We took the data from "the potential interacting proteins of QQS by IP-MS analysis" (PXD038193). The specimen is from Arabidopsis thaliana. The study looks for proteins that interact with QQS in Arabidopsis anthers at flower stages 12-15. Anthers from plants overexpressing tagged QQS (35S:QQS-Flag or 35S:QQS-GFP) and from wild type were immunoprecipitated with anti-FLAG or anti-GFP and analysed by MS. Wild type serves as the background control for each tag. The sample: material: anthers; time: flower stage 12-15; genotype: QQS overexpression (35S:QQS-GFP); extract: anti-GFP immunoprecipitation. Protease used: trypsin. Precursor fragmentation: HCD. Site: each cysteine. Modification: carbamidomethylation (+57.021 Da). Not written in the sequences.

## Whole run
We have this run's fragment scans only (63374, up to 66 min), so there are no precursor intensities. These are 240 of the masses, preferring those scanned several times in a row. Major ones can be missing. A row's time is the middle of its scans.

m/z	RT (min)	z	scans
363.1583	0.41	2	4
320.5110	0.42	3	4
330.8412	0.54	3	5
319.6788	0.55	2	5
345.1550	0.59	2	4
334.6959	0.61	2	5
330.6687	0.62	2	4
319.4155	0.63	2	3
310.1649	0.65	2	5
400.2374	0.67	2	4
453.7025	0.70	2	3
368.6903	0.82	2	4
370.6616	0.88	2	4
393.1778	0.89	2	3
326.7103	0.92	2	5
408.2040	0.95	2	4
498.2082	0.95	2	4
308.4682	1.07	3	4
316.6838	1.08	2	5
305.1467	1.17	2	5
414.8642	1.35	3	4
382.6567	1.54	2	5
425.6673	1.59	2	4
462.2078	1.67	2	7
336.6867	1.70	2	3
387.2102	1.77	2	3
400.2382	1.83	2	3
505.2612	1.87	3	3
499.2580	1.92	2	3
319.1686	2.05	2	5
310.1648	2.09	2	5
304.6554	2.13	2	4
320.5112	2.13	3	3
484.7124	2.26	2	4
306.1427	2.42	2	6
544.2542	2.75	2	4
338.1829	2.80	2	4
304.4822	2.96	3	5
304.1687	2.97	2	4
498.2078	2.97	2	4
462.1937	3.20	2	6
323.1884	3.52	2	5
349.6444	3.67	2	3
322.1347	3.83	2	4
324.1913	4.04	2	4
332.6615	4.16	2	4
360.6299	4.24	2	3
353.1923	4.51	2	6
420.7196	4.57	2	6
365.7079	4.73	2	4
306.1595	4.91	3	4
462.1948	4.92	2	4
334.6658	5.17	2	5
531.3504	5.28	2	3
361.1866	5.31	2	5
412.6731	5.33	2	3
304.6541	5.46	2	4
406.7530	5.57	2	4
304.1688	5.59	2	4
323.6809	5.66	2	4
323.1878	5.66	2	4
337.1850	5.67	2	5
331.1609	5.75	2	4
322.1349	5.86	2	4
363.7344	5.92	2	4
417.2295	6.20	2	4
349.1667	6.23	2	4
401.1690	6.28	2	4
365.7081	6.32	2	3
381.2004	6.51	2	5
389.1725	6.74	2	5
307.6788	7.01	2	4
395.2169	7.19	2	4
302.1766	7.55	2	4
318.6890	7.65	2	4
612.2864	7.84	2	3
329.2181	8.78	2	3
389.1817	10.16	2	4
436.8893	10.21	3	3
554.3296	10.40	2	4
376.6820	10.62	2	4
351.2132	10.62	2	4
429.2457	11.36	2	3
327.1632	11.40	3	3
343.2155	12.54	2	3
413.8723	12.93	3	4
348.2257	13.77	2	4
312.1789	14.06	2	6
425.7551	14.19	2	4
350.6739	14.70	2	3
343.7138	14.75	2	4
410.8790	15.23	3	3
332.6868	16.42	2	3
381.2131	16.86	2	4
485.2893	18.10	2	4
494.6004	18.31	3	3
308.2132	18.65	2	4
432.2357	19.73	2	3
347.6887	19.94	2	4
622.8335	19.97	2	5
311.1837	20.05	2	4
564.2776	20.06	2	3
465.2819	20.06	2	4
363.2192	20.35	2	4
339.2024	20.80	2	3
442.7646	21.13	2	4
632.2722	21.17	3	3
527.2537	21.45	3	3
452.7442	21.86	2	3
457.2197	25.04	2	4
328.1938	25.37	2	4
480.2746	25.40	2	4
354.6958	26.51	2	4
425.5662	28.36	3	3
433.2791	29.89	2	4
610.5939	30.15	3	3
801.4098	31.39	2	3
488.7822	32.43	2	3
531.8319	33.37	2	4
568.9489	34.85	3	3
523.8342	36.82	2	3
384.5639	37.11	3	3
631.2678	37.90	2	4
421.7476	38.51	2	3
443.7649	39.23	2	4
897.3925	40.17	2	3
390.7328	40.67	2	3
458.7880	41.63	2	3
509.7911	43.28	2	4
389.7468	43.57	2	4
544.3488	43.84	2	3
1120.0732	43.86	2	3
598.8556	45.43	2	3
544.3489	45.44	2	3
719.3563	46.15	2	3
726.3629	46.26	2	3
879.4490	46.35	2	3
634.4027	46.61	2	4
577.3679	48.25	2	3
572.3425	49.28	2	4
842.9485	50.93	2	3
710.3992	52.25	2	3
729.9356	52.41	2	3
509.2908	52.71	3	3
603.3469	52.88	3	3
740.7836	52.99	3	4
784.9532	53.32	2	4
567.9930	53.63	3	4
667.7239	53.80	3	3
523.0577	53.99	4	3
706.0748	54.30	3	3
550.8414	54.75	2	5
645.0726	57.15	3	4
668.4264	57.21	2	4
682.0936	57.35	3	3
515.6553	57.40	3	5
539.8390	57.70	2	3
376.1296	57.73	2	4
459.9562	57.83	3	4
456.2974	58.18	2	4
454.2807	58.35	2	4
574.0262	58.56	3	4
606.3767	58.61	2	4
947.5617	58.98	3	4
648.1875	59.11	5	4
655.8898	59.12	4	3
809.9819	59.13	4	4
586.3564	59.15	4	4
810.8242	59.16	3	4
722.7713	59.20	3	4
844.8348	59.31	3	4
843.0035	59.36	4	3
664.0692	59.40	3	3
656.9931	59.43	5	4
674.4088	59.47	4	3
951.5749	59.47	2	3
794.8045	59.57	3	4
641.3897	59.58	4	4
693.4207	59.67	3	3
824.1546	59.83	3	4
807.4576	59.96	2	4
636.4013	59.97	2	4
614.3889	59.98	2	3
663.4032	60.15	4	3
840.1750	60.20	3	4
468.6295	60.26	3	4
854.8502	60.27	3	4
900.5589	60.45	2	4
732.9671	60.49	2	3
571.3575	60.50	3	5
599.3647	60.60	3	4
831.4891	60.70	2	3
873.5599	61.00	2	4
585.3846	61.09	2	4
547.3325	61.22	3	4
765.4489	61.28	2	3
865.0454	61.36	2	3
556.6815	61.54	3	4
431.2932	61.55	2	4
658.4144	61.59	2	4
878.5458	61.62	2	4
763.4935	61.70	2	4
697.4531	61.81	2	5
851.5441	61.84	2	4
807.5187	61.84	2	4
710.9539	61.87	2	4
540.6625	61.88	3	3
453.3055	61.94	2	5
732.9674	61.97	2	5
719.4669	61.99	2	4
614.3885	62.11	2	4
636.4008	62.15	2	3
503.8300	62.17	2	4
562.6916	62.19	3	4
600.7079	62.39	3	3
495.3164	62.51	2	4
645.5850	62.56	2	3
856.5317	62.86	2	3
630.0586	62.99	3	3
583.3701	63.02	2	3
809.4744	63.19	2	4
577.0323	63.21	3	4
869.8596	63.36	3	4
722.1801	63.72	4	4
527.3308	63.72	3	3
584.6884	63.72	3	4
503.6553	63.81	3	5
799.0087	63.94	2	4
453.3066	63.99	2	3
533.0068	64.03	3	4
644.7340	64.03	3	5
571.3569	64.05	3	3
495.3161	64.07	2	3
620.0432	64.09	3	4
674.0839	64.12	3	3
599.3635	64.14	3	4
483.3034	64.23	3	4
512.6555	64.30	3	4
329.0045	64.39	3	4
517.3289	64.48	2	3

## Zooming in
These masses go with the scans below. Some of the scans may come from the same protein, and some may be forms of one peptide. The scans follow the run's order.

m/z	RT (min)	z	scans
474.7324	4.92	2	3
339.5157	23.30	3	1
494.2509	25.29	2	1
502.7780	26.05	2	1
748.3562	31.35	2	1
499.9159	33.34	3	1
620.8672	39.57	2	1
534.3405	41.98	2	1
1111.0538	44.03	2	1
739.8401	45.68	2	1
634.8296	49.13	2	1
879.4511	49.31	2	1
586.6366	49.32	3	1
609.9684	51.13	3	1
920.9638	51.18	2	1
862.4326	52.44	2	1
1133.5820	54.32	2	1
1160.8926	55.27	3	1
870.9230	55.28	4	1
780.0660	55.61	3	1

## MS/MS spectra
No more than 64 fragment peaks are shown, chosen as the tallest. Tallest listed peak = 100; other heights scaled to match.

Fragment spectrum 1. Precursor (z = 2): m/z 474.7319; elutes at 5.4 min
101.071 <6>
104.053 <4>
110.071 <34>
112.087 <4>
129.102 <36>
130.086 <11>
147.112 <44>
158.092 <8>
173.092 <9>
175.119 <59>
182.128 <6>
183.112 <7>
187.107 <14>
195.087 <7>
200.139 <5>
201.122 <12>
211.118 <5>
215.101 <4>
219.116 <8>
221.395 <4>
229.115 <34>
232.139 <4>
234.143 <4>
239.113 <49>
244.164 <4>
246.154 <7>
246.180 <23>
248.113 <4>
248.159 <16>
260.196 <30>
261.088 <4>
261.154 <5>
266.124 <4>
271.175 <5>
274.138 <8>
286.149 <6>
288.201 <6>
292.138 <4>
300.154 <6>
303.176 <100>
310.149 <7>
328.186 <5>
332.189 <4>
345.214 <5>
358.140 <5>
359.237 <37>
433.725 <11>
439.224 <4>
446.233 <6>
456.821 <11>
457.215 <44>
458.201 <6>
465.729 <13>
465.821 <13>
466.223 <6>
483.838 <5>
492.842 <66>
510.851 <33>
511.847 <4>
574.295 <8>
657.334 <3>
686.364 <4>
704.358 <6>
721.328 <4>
Likeliest peptide: QVM(+15.99)QAAER (0.90)
Source protein: Coatomer subunit alpha-2 (At2g21390, Q9SJT9)
Fragment ions: y1 +R at 175.119 | y4 +AAE at 446.233 | y5 +Q at 574.295 | y6 +M(+15.99) at 721.328 | y1-NH3 at 158.092 | y2-H2O at 286.149 | y6-CH4SO at 657.334 | b3-NH3 at 358.140 | a1 at 101.071 | a2 at 200.139 | precursor-H2O^2+ at 465.729 | precursor-NH3^2+ at 466.223 | immonium M at 104.053 | immonium R-NH3 at 112.087

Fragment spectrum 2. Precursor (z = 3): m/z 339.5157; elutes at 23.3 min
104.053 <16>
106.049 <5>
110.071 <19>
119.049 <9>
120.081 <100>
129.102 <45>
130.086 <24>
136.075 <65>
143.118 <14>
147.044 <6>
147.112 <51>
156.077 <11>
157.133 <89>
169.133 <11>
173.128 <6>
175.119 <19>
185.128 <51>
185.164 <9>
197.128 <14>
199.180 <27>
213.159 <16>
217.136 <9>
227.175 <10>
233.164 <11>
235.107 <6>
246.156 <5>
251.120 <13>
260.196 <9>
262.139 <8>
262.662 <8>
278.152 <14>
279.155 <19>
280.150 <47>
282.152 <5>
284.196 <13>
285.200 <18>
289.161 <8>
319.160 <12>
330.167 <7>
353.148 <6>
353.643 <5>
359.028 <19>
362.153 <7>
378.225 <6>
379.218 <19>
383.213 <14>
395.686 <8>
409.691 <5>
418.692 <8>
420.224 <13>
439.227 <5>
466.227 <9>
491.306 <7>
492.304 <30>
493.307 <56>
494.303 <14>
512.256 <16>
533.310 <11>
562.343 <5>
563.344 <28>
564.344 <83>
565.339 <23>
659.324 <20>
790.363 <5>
Likeliest peptide: LIMFEHAR (0.99)
Source protein: Mitochondrial import receptor subunit TOM20-2 (TOM20-2, P82873)
Fragment ions: y1 +R at 175.119 | y2 +A at 246.156 | y3 +H at 383.213 | y4 +E at 512.256 | y5 +F at 659.324 | y5^2+ at 330.167 | y6 +M at 790.363 | y6^2+ at 395.686 | b2 +LI at 227.175 | a2 at 199.180 | immonium M at 104.053 | immonium H at 110.071 | immonium F at 120.081

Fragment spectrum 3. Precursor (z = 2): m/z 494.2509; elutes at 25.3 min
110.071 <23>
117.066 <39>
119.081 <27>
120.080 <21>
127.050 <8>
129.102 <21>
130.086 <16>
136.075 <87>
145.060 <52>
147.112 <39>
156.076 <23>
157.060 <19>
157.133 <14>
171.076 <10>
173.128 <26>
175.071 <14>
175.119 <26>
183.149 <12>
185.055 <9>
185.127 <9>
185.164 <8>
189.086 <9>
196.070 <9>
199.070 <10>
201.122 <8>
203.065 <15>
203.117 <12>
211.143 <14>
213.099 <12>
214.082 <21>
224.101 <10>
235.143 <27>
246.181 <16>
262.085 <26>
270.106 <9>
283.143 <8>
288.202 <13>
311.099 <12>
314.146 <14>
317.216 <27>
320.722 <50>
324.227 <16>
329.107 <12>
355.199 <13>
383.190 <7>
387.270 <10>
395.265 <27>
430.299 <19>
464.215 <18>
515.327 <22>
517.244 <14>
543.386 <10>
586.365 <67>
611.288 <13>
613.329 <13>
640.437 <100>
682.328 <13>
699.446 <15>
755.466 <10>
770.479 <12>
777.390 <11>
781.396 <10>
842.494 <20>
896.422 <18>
Likeliest peptide: TCISVLTGH (0.70)
Source protein: Coatomer subunit alpha-2 (At2g21390, Q9SJT9) (or a close relative), if the peptide is right
Fragment ions: y1 +H at 156.076 | y2 +G at 213.099 | y3 +T at 314.146 | y6 +SVL at 613.329 | b2 +TC at 262.085 | immonium H at 110.071

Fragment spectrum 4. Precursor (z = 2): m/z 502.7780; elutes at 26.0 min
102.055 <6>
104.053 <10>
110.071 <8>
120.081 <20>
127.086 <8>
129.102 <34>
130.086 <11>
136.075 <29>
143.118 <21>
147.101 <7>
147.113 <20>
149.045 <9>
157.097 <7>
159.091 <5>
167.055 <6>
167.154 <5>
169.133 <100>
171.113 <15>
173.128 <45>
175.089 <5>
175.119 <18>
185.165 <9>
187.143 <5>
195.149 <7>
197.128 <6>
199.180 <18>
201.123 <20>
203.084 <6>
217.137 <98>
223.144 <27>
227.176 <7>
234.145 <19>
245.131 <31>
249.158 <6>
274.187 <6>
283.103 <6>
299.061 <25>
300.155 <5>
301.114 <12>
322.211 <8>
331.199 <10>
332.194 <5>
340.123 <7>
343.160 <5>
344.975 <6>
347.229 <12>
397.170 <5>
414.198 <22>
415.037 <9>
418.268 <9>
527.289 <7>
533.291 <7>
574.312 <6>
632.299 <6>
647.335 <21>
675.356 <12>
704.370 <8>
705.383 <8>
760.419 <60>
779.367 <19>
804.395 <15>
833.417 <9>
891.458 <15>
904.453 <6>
Likeliest peptide: LMLNDAISK (0.99)
Source protein: Mitochondrial import receptor subunit TOM20-2 (TOM20-2, P82873)
Fragment ions: y1 +K at 147.113 | y2 +S at 234.145 | y3 +I at 347.229 | y4 +A at 418.268 | y5 +D at 533.291 | y6 +N at 647.335 | y7 +L at 760.419 | y8 +M at 891.458 | b2 +LM at 245.131 | y1-H2O at 129.102 | y1-NH3 at 130.086 | y4-NH3^2+ at 201.123 | a2 at 217.137 | internal-DAI at 300.155 | internal-NDA at 301.114 | internal-LND at 343.160 | internal-LNDA at 414.198 | immonium M at 104.053

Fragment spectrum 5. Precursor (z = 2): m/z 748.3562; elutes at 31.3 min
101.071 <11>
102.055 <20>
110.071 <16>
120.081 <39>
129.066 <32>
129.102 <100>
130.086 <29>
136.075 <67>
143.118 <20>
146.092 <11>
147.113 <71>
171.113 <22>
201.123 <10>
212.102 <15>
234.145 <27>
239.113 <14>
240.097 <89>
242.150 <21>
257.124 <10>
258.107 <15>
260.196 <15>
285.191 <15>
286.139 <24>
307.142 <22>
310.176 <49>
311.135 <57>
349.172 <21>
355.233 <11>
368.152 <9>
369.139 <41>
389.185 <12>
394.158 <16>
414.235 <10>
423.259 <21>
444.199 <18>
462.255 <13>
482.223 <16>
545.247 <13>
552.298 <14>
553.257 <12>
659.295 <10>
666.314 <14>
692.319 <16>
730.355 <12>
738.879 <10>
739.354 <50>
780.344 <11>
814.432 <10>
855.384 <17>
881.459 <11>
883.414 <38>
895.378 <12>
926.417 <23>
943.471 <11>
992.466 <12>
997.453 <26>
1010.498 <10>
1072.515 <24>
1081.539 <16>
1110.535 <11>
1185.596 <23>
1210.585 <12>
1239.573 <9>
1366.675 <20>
Likeliest peptide: QQELAAYFTHCK (0.99)
Source protein: Coatomer subunit alpha-2 (At2g21390, Q9SJT9)
Fragment ions: y1 +K at 147.113 | y2 +C at 307.142 | y3 +H at 444.199 | y4 +T at 545.247 | y5 +F at 692.319 | y6 +Y at 855.384 | y7 +A at 926.417 | y8 +A at 997.453 | y9 +L at 1110.535 | y10 +E at 1239.573 | b2 +QQ at 257.124 | y1-H2O at 129.102 | y1-NH3 at 130.086 | b2-H2O at 239.113 | b2-NH3 at 240.097 | b3-H2O at 368.152 | b3-NH3 at 369.139 | b4-NH3 at 482.223 | b5-NH3 at 553.257 | a1 at 101.071 | internal-QE at 258.107 | immonium E at 102.055 | immonium H at 110.071 | immonium F at 120.081 | immonium Y at 136.075
Probable second peptide in the scan: KGVEAESIEELYK (2+), giving b3 at 285.191 | y2 at 310.176 | b4 at 414.235 | y3 at 423.259 | y4 at 552.298 | b8 at 814.432 | y7 at 881.459 | b9 at 943.471 | y8 at 1010.498 | b10 at 1072.515 | y9 at 1081.539 | b11 at 1185.596 | y10 at 1210.585 | y12 at 1366.675

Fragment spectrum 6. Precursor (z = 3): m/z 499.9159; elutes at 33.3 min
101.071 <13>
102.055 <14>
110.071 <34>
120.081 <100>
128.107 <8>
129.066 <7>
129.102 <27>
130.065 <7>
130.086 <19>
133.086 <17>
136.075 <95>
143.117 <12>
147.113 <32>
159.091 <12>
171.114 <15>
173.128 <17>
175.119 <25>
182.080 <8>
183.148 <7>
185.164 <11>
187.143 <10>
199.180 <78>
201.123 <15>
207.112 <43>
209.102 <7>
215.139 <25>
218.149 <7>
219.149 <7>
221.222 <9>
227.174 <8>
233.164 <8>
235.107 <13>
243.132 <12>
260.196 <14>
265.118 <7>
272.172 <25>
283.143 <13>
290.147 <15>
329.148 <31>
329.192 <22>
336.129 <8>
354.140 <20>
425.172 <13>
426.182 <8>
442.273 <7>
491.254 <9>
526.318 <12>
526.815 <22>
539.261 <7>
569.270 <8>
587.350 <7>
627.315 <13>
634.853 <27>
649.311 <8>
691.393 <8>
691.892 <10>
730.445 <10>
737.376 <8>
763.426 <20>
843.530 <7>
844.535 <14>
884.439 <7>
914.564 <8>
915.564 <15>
Likeliest peptide: VTWVEHIEVDDR (0.90)
Source protein: Homeobox-leucine zipper protein MERISTEM L1 (ATML1, Q8RWU4)
Fragment ions: y1 +R at 175.119 | y2 +D at 290.147 | y10^2+ at 649.311 | b2 +VT at 201.123 | a2 at 173.128 | immonium E at 102.055 | immonium H at 110.071 | immonium W at 159.091

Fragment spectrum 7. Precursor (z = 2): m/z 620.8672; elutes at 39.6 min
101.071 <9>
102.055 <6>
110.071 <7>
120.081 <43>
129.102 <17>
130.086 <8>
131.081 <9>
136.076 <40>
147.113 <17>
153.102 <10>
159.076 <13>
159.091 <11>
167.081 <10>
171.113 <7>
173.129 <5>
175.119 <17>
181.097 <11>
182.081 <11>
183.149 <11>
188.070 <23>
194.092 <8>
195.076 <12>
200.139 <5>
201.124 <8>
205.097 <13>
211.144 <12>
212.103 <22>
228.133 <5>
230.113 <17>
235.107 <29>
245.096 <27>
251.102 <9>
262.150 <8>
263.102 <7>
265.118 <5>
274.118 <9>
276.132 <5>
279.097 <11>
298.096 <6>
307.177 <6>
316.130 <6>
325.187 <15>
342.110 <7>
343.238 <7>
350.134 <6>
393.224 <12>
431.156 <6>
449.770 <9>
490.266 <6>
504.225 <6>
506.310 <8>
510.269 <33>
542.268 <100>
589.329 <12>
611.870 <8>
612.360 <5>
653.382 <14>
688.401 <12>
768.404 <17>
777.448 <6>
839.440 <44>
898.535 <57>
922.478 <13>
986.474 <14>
Likeliest peptide: QTIPLVVVESR (0.99)
Source protein: Coatomer subunit alpha-2 (At2g21390, Q9SJT9)
Fragment ions: y1 +R at 175.119 | y2 +S at 262.150 | y4 +VE at 490.266 | y5 +V at 589.329 | y6 +V at 688.401 | y8 +PL at 898.535 | y8^2+ at 449.770 | y9^2+ +I at 506.310 | b2 +QT at 230.113 | b2-H2O at 212.103 | b3-H2O at 325.187 | a1 at 101.071 | immonium E at 102.055

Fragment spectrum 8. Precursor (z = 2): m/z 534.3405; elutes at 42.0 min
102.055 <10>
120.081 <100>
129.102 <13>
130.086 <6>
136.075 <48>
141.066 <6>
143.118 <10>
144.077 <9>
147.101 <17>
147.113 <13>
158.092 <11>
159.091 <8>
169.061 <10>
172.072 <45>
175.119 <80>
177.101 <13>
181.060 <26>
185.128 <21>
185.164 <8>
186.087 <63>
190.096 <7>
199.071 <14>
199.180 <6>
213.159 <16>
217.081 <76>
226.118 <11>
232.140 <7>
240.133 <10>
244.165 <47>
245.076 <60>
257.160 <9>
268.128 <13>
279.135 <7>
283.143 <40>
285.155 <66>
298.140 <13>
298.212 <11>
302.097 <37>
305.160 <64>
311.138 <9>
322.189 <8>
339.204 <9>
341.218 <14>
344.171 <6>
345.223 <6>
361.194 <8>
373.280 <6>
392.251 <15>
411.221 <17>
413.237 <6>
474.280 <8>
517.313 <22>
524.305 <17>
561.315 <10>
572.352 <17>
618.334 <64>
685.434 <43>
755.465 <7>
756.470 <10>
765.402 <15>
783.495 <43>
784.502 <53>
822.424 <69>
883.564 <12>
Likeliest peptide: none found
Part of the spectrum fits: DEGFGSLWR (2+), giving y1 at 175.119 | b2 at 245.076 | b3 at 302.097 | y3 at 474.280 | y4 at 561.315 | y5 at 618.334 | y6 at 765.402 | y7 at 822.424

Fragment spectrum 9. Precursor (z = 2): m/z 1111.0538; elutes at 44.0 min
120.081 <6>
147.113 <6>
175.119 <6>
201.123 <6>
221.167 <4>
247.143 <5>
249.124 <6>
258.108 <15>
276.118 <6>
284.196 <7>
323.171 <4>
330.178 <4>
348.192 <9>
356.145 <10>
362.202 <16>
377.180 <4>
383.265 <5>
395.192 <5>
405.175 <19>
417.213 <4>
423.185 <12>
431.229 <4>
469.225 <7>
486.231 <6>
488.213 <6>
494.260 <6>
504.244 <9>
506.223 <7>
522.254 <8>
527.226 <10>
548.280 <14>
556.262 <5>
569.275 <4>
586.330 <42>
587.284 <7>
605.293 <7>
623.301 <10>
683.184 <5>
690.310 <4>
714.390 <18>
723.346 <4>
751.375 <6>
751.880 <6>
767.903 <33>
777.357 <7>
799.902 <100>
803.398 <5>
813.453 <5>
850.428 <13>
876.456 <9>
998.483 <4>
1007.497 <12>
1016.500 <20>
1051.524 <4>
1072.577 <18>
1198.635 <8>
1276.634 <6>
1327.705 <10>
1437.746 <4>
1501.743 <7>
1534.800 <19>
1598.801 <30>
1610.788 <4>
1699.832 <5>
Likeliest peptide: SSTFVTPPQGM(+15.99)PVSQIWSQK (0.99)
Source protein: Coatomer subunit alpha-2 (At2g21390, Q9SJT9)
Fragment ions: y1 +K at 147.113 | y3 +SQ at 362.202 | y4 +W at 548.280 | y7 +SQI at 876.456 | y9 +PV at 1072.577 | y11 +GM(+15.99) at 1276.634 | y13 +PQ at 1501.743 | y13^2+ at 751.375 | y14 +P at 1598.801 | y14^2+ at 799.902 | y15 +T at 1699.832 | y15^2+ at 850.428 | b3 +SST at 276.118 | b4 +F at 423.185 | b5 +V at 522.254 | b6 +T at 623.301 | y13-CH4SO at 1437.746 | y14-CH4SO at 1534.800 | y14-CH4SO^2+ at 767.903 | b3-H2O at 258.108 | b4-H2O at 405.175 | b5-H2O at 504.244 | b6-H2O at 605.293 | a4 at 395.192 | a5 at 494.260 | internal-VT at 201.123 | internal-FV at 247.143 | internal-TF at 249.124 | internal-PPQ at 323.171 | internal-TFV-H2O at 330.178 | internal-TFV at 348.192 | internal-PPQGM(+15.99) at 527.226 | immonium F at 120.081 | y13^2+ isotope at 751.880

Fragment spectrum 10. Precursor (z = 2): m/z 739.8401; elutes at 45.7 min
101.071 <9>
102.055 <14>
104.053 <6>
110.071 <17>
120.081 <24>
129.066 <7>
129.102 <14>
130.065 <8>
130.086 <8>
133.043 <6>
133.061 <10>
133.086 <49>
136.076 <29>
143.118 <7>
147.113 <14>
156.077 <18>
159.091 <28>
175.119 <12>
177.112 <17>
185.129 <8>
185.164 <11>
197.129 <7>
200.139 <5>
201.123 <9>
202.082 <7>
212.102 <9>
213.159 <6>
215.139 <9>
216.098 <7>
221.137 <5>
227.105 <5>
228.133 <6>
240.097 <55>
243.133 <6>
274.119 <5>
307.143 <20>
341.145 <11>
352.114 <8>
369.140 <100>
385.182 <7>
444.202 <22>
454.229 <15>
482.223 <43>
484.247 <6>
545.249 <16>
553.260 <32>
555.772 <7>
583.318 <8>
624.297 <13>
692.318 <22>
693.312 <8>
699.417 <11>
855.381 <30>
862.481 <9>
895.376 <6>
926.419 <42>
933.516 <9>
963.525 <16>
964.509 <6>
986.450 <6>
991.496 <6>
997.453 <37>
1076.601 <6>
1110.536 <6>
Relative to scan 5, this peptide measures about 17.03 Da lighter. Recurring here: scan 5's y2, y3, y4, y5, y6, y7, y8 and y9. Moved by the same mass: that scan's b2 to 240.097.
Likeliest peptide: (-17.03)-QQELAAYFTHCK (0.99)
Source protein: Coatomer subunit alpha-2 (At2g21390, Q9SJT9)
Fragment ions: y1 +K at 147.113 | y2 +C at 307.143 | y3 +H at 444.202 | y4 +T at 545.249 | y5 +F at 692.318 | y6 +Y at 855.381 | y7 +A at 926.419 | y8 +A at 997.453 | y9 +L at 1110.536 | y9^2+ at 555.772 | b2 +(-17.03)-QQ at 240.097 | b3 +E at 369.140 | b4 +L at 482.223 | b5 +A at 553.260 | b6 +A at 624.297 | y1-H2O at 129.102 | y1-NH3 at 130.086 | b3-NH3 at 352.114 | a2 at 212.102 | a3 at 341.145 | a4 at 454.229 | internal-LA at 185.129 | internal-EL-CO at 215.139 | internal-EL at 243.133 | immonium Q at 101.071 | immonium E at 102.055 | immonium H at 110.071 | immonium F at 120.081 | immonium C(cam) at 133.043 | immonium Y at 136.076

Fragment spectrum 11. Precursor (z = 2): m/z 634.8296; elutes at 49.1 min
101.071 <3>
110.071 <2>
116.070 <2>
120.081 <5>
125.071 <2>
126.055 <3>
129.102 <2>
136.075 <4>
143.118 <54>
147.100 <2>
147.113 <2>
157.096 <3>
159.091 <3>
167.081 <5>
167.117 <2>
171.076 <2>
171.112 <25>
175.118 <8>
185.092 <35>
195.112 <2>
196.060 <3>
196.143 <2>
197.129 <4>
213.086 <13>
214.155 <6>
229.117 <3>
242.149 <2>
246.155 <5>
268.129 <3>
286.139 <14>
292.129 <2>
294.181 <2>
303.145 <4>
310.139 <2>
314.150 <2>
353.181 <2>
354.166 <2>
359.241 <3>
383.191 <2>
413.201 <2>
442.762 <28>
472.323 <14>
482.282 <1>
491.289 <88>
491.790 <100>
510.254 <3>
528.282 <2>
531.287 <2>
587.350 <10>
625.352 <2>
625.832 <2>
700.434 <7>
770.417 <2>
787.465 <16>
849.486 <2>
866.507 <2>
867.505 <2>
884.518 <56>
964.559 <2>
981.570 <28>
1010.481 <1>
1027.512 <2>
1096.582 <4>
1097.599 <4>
Likeliest peptide: QIQELESFFK (0.90)
Source protein: Homeobox-leucine zipper protein MERISTEM L1 (ATML1, Q8RWU4) (or a close relative)
Fragment ions: y1 +K at 147.113 | y2 +F at 294.181 | y4 +SF at 528.282 | y6 +LE at 770.417 | y8 +QE at 1027.512 | b2 +QI at 242.149 | y1-H2O at 129.102 | y8-NH3 at 1010.481 | b3-NH3 at 353.181 | a1 at 101.071 | a2 at 214.155 | precursor-H2O^2+ at 625.832 | immonium F at 120.081
Probable second peptide in the scan: GIDPPSLDLLAR (2+), giving b2 at 171.112 | y1 at 175.118 | y2 at 246.155 | b3 at 286.139 | y3 at 359.241 | b4 at 383.191 | y4 at 472.323 | y5 at 587.350 | y6 at 700.434 | y7 at 787.465 | y8 at 884.518 | y9 at 981.570

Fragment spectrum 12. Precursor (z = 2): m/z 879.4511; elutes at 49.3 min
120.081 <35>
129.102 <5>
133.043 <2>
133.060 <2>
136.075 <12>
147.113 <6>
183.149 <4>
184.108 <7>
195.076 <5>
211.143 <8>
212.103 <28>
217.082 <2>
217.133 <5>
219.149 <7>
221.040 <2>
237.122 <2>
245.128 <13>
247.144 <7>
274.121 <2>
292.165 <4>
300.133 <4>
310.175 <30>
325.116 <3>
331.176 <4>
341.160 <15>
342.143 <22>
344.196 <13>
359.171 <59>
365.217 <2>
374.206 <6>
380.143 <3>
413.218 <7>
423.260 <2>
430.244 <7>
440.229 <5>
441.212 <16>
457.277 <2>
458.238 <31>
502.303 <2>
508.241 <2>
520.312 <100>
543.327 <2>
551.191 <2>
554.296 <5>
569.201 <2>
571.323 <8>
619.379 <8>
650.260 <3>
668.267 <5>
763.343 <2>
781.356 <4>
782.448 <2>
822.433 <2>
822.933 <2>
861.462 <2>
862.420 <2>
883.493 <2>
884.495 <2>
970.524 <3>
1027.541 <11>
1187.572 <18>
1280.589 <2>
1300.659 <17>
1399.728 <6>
Likeliest peptide: NPFVICGSTYVPIYK (0.99)
Source protein: Coatomer subunit alpha-2 (At2g21390, Q9SJT9)
Fragment ions: y1 +K at 147.113 | y2 +Y at 310.175 | y3 +I at 423.260 | y4 +P at 520.312 | y5 +V at 619.379 | y6 +Y at 782.448 | y7 +T at 883.493 | y8 +S at 970.524 | y9 +G at 1027.541 | y10 +C at 1187.572 | y11 +I at 1300.659 | y12 +V at 1399.728 | y14^2+ +PF at 822.433 | b2 +NP at 212.103 | b3 +F at 359.171 | b4 +V at 458.238 | b5 +I at 571.323 | y1-H2O at 129.102 | y2-H2O at 292.165 | y4-H2O at 502.303 | b2-NH3 at 195.076 | b3-H2O at 341.160 | b3-NH3 at 342.143 | b4-H2O at 440.229 | b4-NH3 at 441.212 | b5-NH3 at 554.296 | a2 at 184.108 | a3 at 331.176 | a4 at 430.244 | a5 at 543.327 | internal-PI-CO at 183.149 | internal-PI at 211.143 | internal-PF-CO at 217.133 | internal-FV-CO at 219.149 | internal-PF at 245.128 | internal-FV at 247.144 | internal-IC at 274.121 | internal-PFV at 344.196 | internal-PIY at 374.206 | internal-PFVI at 457.277 | immonium F at 120.081 | immonium C(cam) at 133.043 | immonium Y at 136.075 | y14^2+ isotope at 822.933 | y7 isotope at 884.495

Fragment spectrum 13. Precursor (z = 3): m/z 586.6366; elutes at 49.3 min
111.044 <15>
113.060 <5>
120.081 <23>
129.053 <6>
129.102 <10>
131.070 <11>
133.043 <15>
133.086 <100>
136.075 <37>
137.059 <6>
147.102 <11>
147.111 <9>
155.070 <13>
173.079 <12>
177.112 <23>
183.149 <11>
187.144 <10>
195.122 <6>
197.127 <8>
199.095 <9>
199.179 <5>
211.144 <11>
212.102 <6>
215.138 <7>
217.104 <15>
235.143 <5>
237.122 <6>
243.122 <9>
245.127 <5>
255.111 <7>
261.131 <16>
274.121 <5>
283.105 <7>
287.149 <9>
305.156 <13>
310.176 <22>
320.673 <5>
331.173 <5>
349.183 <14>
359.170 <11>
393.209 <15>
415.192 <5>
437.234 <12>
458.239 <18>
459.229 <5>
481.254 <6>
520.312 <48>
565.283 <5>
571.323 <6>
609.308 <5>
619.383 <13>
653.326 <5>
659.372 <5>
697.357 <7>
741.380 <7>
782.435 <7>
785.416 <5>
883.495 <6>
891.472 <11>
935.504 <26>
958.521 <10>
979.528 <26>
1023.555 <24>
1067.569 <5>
Same neutral mass as scan 12, in a different charge state and at about the same time. Recurring here: that scan's b4, b5, y1, y2, y4, y5, y6 and y7.
Likeliest peptide: NPFVICGSTYVPIYK (0.99)
Source protein: Coatomer subunit alpha-2 (At2g21390, Q9SJT9)
Fragment ions: y1 +K at 147.111 | y2 +Y at 310.176 | y4 +PI at 520.312 | y5 +V at 619.383 | y6 +Y at 782.435 | y7 +T at 883.495 | b2 +NP at 212.102 | b3 +F at 359.170 | b4 +V at 458.239 | b5 +I at 571.323 | y1-H2O at 129.102 | a3 at 331.173 | immonium F at 120.081 | immonium C(cam) at 133.043 | immonium Y at 136.075

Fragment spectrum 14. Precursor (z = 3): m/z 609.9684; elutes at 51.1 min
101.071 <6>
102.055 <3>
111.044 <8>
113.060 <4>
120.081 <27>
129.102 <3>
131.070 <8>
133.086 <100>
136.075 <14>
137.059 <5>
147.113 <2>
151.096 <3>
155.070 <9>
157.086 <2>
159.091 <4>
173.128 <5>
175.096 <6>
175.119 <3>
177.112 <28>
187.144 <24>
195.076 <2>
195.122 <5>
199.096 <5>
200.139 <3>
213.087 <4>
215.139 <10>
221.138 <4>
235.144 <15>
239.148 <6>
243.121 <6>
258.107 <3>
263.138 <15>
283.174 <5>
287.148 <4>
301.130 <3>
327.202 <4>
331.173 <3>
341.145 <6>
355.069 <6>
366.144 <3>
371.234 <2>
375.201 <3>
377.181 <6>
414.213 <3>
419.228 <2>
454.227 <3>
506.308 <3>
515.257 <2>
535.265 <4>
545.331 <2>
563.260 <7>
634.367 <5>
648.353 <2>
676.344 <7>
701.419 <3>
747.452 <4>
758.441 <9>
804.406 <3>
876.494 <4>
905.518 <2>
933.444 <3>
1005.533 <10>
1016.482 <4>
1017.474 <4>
Likeliest peptide: FSQMNSDLFGGVDAIVK (0.90)
Source protein: Coatomer subunit alpha-2 (At2g21390, Q9SJT9)
Fragment ions: y1 +K at 147.113 | y5 at 545.331 | y7 +GV at 701.419 | y8 +G at 758.441 | y9 +F at 905.518 | y1-H2O at 129.102 | immonium Q at 101.071 | immonium F at 120.081

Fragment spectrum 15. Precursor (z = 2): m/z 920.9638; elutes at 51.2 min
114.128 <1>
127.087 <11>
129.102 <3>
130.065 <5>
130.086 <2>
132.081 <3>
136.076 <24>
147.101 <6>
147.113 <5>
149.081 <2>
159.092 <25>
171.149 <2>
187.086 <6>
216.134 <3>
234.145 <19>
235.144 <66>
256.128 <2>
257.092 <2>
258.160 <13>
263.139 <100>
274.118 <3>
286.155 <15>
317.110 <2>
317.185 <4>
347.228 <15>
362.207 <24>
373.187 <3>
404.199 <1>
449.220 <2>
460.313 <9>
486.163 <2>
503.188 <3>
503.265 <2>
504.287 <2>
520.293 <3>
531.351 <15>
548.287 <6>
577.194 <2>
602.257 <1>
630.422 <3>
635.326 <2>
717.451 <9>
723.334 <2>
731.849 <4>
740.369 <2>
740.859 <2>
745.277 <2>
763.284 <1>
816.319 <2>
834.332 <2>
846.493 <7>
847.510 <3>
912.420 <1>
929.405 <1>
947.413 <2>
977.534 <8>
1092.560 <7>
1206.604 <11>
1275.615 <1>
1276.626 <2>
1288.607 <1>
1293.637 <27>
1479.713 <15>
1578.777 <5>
Likeliest peptide: YVVWSNDMESVALLSK (0.99)
Source protein: Coatomer subunit alpha-2 (At2g21390, Q9SJT9)
Fragment ions: y1 +K at 147.113 | y2 +S at 234.145 | y3 +L at 347.228 | y4 +L at 460.313 | y5 +A at 531.351 | y6 +V at 630.422 | y7 +S at 717.451 | y8 +E at 846.493 | y9 +M at 977.534 | y10 +D at 1092.560 | y11 +N at 1206.604 | y12 +S at 1293.637 | y13 +W at 1479.713 | y14 +V at 1578.777 | b2 +YV at 263.139 | b3 +V at 362.207 | b4 +W at 548.287 | y1-H2O at 129.102 | y1-NH3 at 130.086 | y2-H2O at 216.134 | y12-H2O at 1275.615 | y13-NH3^2+ at 731.849 | a2 at 235.144 | a4 at 520.293 | internal-VW-CO at 258.160 | internal-WS at 274.118 | internal-VW at 286.155 | internal-SND at 317.110 | internal-VWS at 373.187 | internal-WSND at 503.188 | immonium Y at 136.076 | immonium W at 159.092 | y12-H2O isotope at 1276.626

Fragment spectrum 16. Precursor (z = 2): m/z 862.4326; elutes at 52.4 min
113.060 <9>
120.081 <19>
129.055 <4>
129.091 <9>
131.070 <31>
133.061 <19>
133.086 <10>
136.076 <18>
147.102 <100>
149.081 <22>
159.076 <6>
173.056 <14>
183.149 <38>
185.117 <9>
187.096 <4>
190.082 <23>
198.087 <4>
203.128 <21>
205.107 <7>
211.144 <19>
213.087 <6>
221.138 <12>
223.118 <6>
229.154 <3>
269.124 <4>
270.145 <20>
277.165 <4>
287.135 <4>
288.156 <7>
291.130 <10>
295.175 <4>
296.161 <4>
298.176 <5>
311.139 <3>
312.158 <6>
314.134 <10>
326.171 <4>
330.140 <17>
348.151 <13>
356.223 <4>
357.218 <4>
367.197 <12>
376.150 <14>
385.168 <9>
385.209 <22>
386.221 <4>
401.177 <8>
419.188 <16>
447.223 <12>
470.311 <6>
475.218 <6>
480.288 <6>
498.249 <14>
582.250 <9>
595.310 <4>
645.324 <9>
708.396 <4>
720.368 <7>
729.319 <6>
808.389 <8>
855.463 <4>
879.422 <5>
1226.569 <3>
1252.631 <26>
Likeliest peptide: SSLPIPTDAIFYAGTGN (0.99)
Source protein: Coatomer subunit alpha-2 (At2g21390, Q9SJT9)
Fragment ions: y1 +N at 133.061 | y2 +G at 190.082 | y3 +T at 291.130 | y4 +G at 348.151 | y5 +A at 419.188 | y6 +Y at 582.250 | y7 +F at 729.319 | y12 at 1226.569 | b3 +SSL at 288.156 | b4 +P at 385.209 | y2-NH3 at 173.056 | y4-H2O at 330.140 | y5-H2O at 401.177 | b3-H2O at 270.145 | b4-H2O at 367.197 | internal-AGTG at 287.135 | internal-SLP at 298.176 | internal-PTD at 314.134 | internal-DAIF at 447.223 | internal-PIPTDA at 595.310 | internal-PTDAIF at 645.324 | immonium F at 120.081 | immonium Y at 136.076

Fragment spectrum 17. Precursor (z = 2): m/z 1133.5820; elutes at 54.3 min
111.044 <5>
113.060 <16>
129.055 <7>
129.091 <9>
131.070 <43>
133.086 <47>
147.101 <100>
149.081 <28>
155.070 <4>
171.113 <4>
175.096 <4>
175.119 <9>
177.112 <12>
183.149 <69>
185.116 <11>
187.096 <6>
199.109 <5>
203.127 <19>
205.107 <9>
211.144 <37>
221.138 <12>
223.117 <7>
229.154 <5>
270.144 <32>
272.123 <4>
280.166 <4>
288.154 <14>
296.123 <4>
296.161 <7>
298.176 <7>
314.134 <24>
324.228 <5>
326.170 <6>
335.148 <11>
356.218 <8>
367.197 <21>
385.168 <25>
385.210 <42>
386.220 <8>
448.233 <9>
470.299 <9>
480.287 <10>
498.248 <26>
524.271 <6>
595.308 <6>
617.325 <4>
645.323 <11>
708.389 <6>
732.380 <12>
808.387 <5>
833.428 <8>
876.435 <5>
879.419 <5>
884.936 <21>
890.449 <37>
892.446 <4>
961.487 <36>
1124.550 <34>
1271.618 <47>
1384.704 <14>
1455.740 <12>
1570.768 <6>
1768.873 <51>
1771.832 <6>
Compared with scan 16, this peptide measures about 542.30 Da heavier. The peaks in common include that scan's b3 and b4. Shifted by that mass: that scan's y2 to 732.380 (y6 here), y3 to 833.428 (y7 here), y4 to 890.449 (y8 here), y5 to 961.487 (y9 here), y6 to 1124.550 (y10 here).
Likeliest peptide: SSLPIPTDAIFYAGTGNLLCR (0.99)
Source protein: Coatomer subunit alpha-2 (At2g21390, Q9SJT9)
Fragment ions: y1 +R at 175.119 | y2 +C at 335.148 | y3 +L at 448.233 | y6 +GNL at 732.380 | y7 +T at 833.428 | y8 +G at 890.449 | y9 +A at 961.487 | y10 +Y at 1124.550 | y11 +F at 1271.618 | y12 +I at 1384.704 | y13 +A at 1455.740 | y14 +D at 1570.768 | y16 +PT at 1768.873 | y16^2+ at 884.936 | b3 +SSL at 288.154 | b4 +P at 385.210 | b3-H2O at 270.144 | b4-H2O at 367.197 | internal-SLP-H2O at 280.166 | internal-PTD-H2O at 296.123 | internal-SLP at 298.176 | internal-PTD at 314.134 | internal-LPI at 324.228 | internal-PTDA at 385.168 | internal-PIPTD at 524.271 | internal-PIPTDA at 595.308 | internal-PTDAIF at 645.323

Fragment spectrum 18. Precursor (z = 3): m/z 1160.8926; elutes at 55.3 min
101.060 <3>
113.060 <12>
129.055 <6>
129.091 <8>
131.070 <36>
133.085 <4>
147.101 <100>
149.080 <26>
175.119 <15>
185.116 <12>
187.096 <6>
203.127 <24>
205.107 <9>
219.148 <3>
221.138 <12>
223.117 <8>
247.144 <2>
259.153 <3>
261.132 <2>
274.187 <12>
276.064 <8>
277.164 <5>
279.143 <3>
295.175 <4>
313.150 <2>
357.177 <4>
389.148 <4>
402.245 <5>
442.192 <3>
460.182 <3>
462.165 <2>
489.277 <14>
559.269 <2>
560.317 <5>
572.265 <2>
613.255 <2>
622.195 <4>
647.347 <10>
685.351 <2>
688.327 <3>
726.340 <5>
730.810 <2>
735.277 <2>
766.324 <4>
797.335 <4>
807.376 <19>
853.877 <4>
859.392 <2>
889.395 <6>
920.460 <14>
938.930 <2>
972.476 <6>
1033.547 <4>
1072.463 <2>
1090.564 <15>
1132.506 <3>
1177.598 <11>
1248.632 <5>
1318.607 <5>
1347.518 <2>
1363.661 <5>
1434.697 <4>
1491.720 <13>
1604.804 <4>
Likeliest peptide: FVPSQEGNICSVCDLAVIGADASGLLCSASQVR (0.99)
Source protein: Coatomer subunit alpha-2 (At2g21390, Q9SJT9)
Fragment ions: y1 +R at 175.119 | y2 +V at 274.187 | y3 +Q at 402.245 | y4 +S at 489.277 | y5 +A at 560.317 | y6 +S at 647.347 | y7 +C at 807.376 | y8 +L at 920.460 | y9 +L at 1033.547 | y10 +G at 1090.564 | y11 +S at 1177.598 | y12 +A at 1248.632 | y13 +D at 1363.661 | y14 +A at 1434.697 | y15 +G at 1491.720 | y16 +I at 1604.804 | b2 +FV at 247.144 | b6 at 688.327 | b8 +GN at 859.392 | b9 +I at 972.476 | b10 +C at 1132.506 | b12 +SV at 1318.607 | a2 at 219.148 | internal-PSQ at 313.150 | internal-IGAD at 357.177 | internal-CDL at 389.148 | internal-PSQE at 442.192 | internal-CDLA at 460.182 | internal-SVCD at 462.165 | internal-PSQEGN at 613.255

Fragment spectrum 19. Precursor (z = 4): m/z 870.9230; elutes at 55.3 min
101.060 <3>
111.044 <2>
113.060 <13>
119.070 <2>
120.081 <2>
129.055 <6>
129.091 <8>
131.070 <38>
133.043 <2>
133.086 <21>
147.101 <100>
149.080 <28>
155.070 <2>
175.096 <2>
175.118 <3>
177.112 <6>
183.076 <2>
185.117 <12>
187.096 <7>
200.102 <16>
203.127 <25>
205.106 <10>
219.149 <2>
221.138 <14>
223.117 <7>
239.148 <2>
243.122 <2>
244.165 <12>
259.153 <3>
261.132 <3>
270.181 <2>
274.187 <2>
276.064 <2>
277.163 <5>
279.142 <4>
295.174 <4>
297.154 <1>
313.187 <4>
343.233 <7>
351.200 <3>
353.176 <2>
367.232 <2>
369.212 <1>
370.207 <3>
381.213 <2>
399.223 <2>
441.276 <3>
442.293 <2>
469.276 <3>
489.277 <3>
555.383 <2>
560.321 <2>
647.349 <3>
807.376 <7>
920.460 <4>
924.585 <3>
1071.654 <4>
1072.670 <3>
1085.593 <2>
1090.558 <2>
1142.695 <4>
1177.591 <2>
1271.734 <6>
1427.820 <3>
The same neutral mass as scan 18, in a different charge state and at about the same time. Shared peaks include scan 18's y2, y4, y5, y6, y7, y8, y10 and y11.
Likeliest peptide: FVPSQEGNICSVCDLAVIGADASGLLCSASQVR (0.90)
Source protein: Coatomer subunit alpha-2 (At2g21390, Q9SJT9)
Fragment ions: y1 +R at 175.118 | y2 +V at 274.187 | y4 +SQ at 489.277 | y5 +A at 560.321 | y6 +S at 647.349 | y7 +C at 807.376 | y8 +L at 920.460 | y10 +GL at 1090.558 | y11 +S at 1177.591 | a2 at 219.149 | immonium F at 120.081 | immonium C(cam) at 133.043
Probable second peptide in the scan: AQLGVEAFANALLVVPK (2+), giving b2 at 200.102 | y2 at 244.165 | b3 at 313.187 | y3 at 343.233 | b4 at 370.207 | b5 at 469.276 | y5 at 555.383 | y9 at 924.585 | y10 at 1071.654 | y11 at 1142.695 | y12 at 1271.734 | y14 at 1427.820

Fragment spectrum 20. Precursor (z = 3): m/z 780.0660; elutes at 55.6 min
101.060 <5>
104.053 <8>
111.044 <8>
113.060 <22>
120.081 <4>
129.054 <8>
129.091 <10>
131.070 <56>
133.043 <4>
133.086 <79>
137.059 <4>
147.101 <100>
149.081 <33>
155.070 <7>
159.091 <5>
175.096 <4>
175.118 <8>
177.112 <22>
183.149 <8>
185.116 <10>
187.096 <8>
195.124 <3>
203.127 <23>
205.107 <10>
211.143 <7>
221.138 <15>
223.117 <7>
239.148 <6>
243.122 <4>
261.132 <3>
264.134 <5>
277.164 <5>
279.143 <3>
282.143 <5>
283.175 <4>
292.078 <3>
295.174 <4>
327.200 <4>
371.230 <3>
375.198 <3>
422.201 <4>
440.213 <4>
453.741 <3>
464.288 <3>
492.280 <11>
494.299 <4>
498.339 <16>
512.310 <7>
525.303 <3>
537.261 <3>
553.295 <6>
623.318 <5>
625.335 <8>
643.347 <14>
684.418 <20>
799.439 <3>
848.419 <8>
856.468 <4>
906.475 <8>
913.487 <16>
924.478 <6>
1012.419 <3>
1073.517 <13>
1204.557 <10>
Likeliest peptide: TPSLLMPPSPIMCGGDWPLLR (0.99)
Source protein: Coatomer subunit alpha-2 (At2g21390, Q9SJT9)
Fragment ions: y1 +R at 175.118 | y4 +PLL at 498.339 | y5 +W at 684.418 | y6 +D at 799.439 | y7 +G at 856.468 | y8 +G at 913.487 | y9 +C at 1073.517 | y9^2+ at 537.261 | y10 +M at 1204.557 | y15^2+ at 848.419 | b5 at 512.310 | b6 +M at 643.347 | b9 +PPS at 924.478 | b5-H2O at 494.299 | b6-H2O at 625.335 | b9-H2O at 906.475 | internal-PPS-H2O at 264.134 | internal-PPS at 282.143 | internal-PPSPI at 492.280 | internal-PPSPIM at 623.318 | immonium M at 104.053 | immonium C(cam) at 133.043 | immonium W at 159.091

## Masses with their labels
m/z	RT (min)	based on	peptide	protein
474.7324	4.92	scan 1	QVM(+15.99)QAAER	At2g21390
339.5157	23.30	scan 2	LIMFEHAR	TOM20-2
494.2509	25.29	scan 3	TCISVLTGH (uncertain)	At2g21390 (or a close relative), if the peptide is right
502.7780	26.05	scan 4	LMLNDAISK	TOM20-2
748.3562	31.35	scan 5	QQELAAYFTHCK	At2g21390
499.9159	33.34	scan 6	VTWVEHIEVDDR	ATML1
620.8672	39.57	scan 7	QTIPLVVVESR	At2g21390
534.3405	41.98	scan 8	unassigned	-
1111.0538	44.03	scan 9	SSTFVTPPQGM(+15.99)PVSQIWSQK	At2g21390
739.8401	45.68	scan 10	(-17.03)-QQELAAYFTHCK	At2g21390
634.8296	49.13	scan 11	QIQELESFFK	ATML1 (or a close relative)
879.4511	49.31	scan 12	NPFVICGSTYVPIYK	At2g21390
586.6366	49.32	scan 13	NPFVICGSTYVPIYK	At2g21390
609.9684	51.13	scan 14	FSQMNSDLFGGVDAIVK	At2g21390
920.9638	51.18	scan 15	YVVWSNDMESVALLSK	At2g21390
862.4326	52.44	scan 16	SSLPIPTDAIFYAGTGN	At2g21390
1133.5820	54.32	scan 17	SSLPIPTDAIFYAGTGNLLCR	At2g21390
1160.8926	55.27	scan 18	FVPSQEGNICSVCDLAVIGADASGLLCSASQVR	At2g21390
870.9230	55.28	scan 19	FVPSQEGNICSVCDLAVIGADASGLLCSASQVR	At2g21390
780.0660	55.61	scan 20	TPSLLMPPSPIMCGGDWPLLR	At2g21390

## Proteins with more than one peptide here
- Scans 1, 5, 7, 9, 10, 12, 13, 14, 15, 16, 17, 18, 19 and 20: 11 peptides of Coatomer subunit alpha-2 (At2g21390, Q9SJT9). These scans cover residues 181-197, 449-469, 495-510, 792-812, 899-918, 1031-1041, 1077-1088, 1137-1144, 1158-1172 and 1186-1218 of its 1218 residues. Scan 3 may belong here too.
- Scans 2 and 4: 2 peptides of Mitochondrial import receptor subunit TOM20-2 (TOM20-2, P82873). These scans cover residues 11-18 and 56-64 of its 210 residues.
- Scans 6 and 11: 2 peptides of Homeobox-leucine zipper protein MERISTEM L1 (ATML1, Q8RWU4). These scans cover residues 73-82 and 439-450 of its 762 residues. 1 of the peptides could also come from a close relative.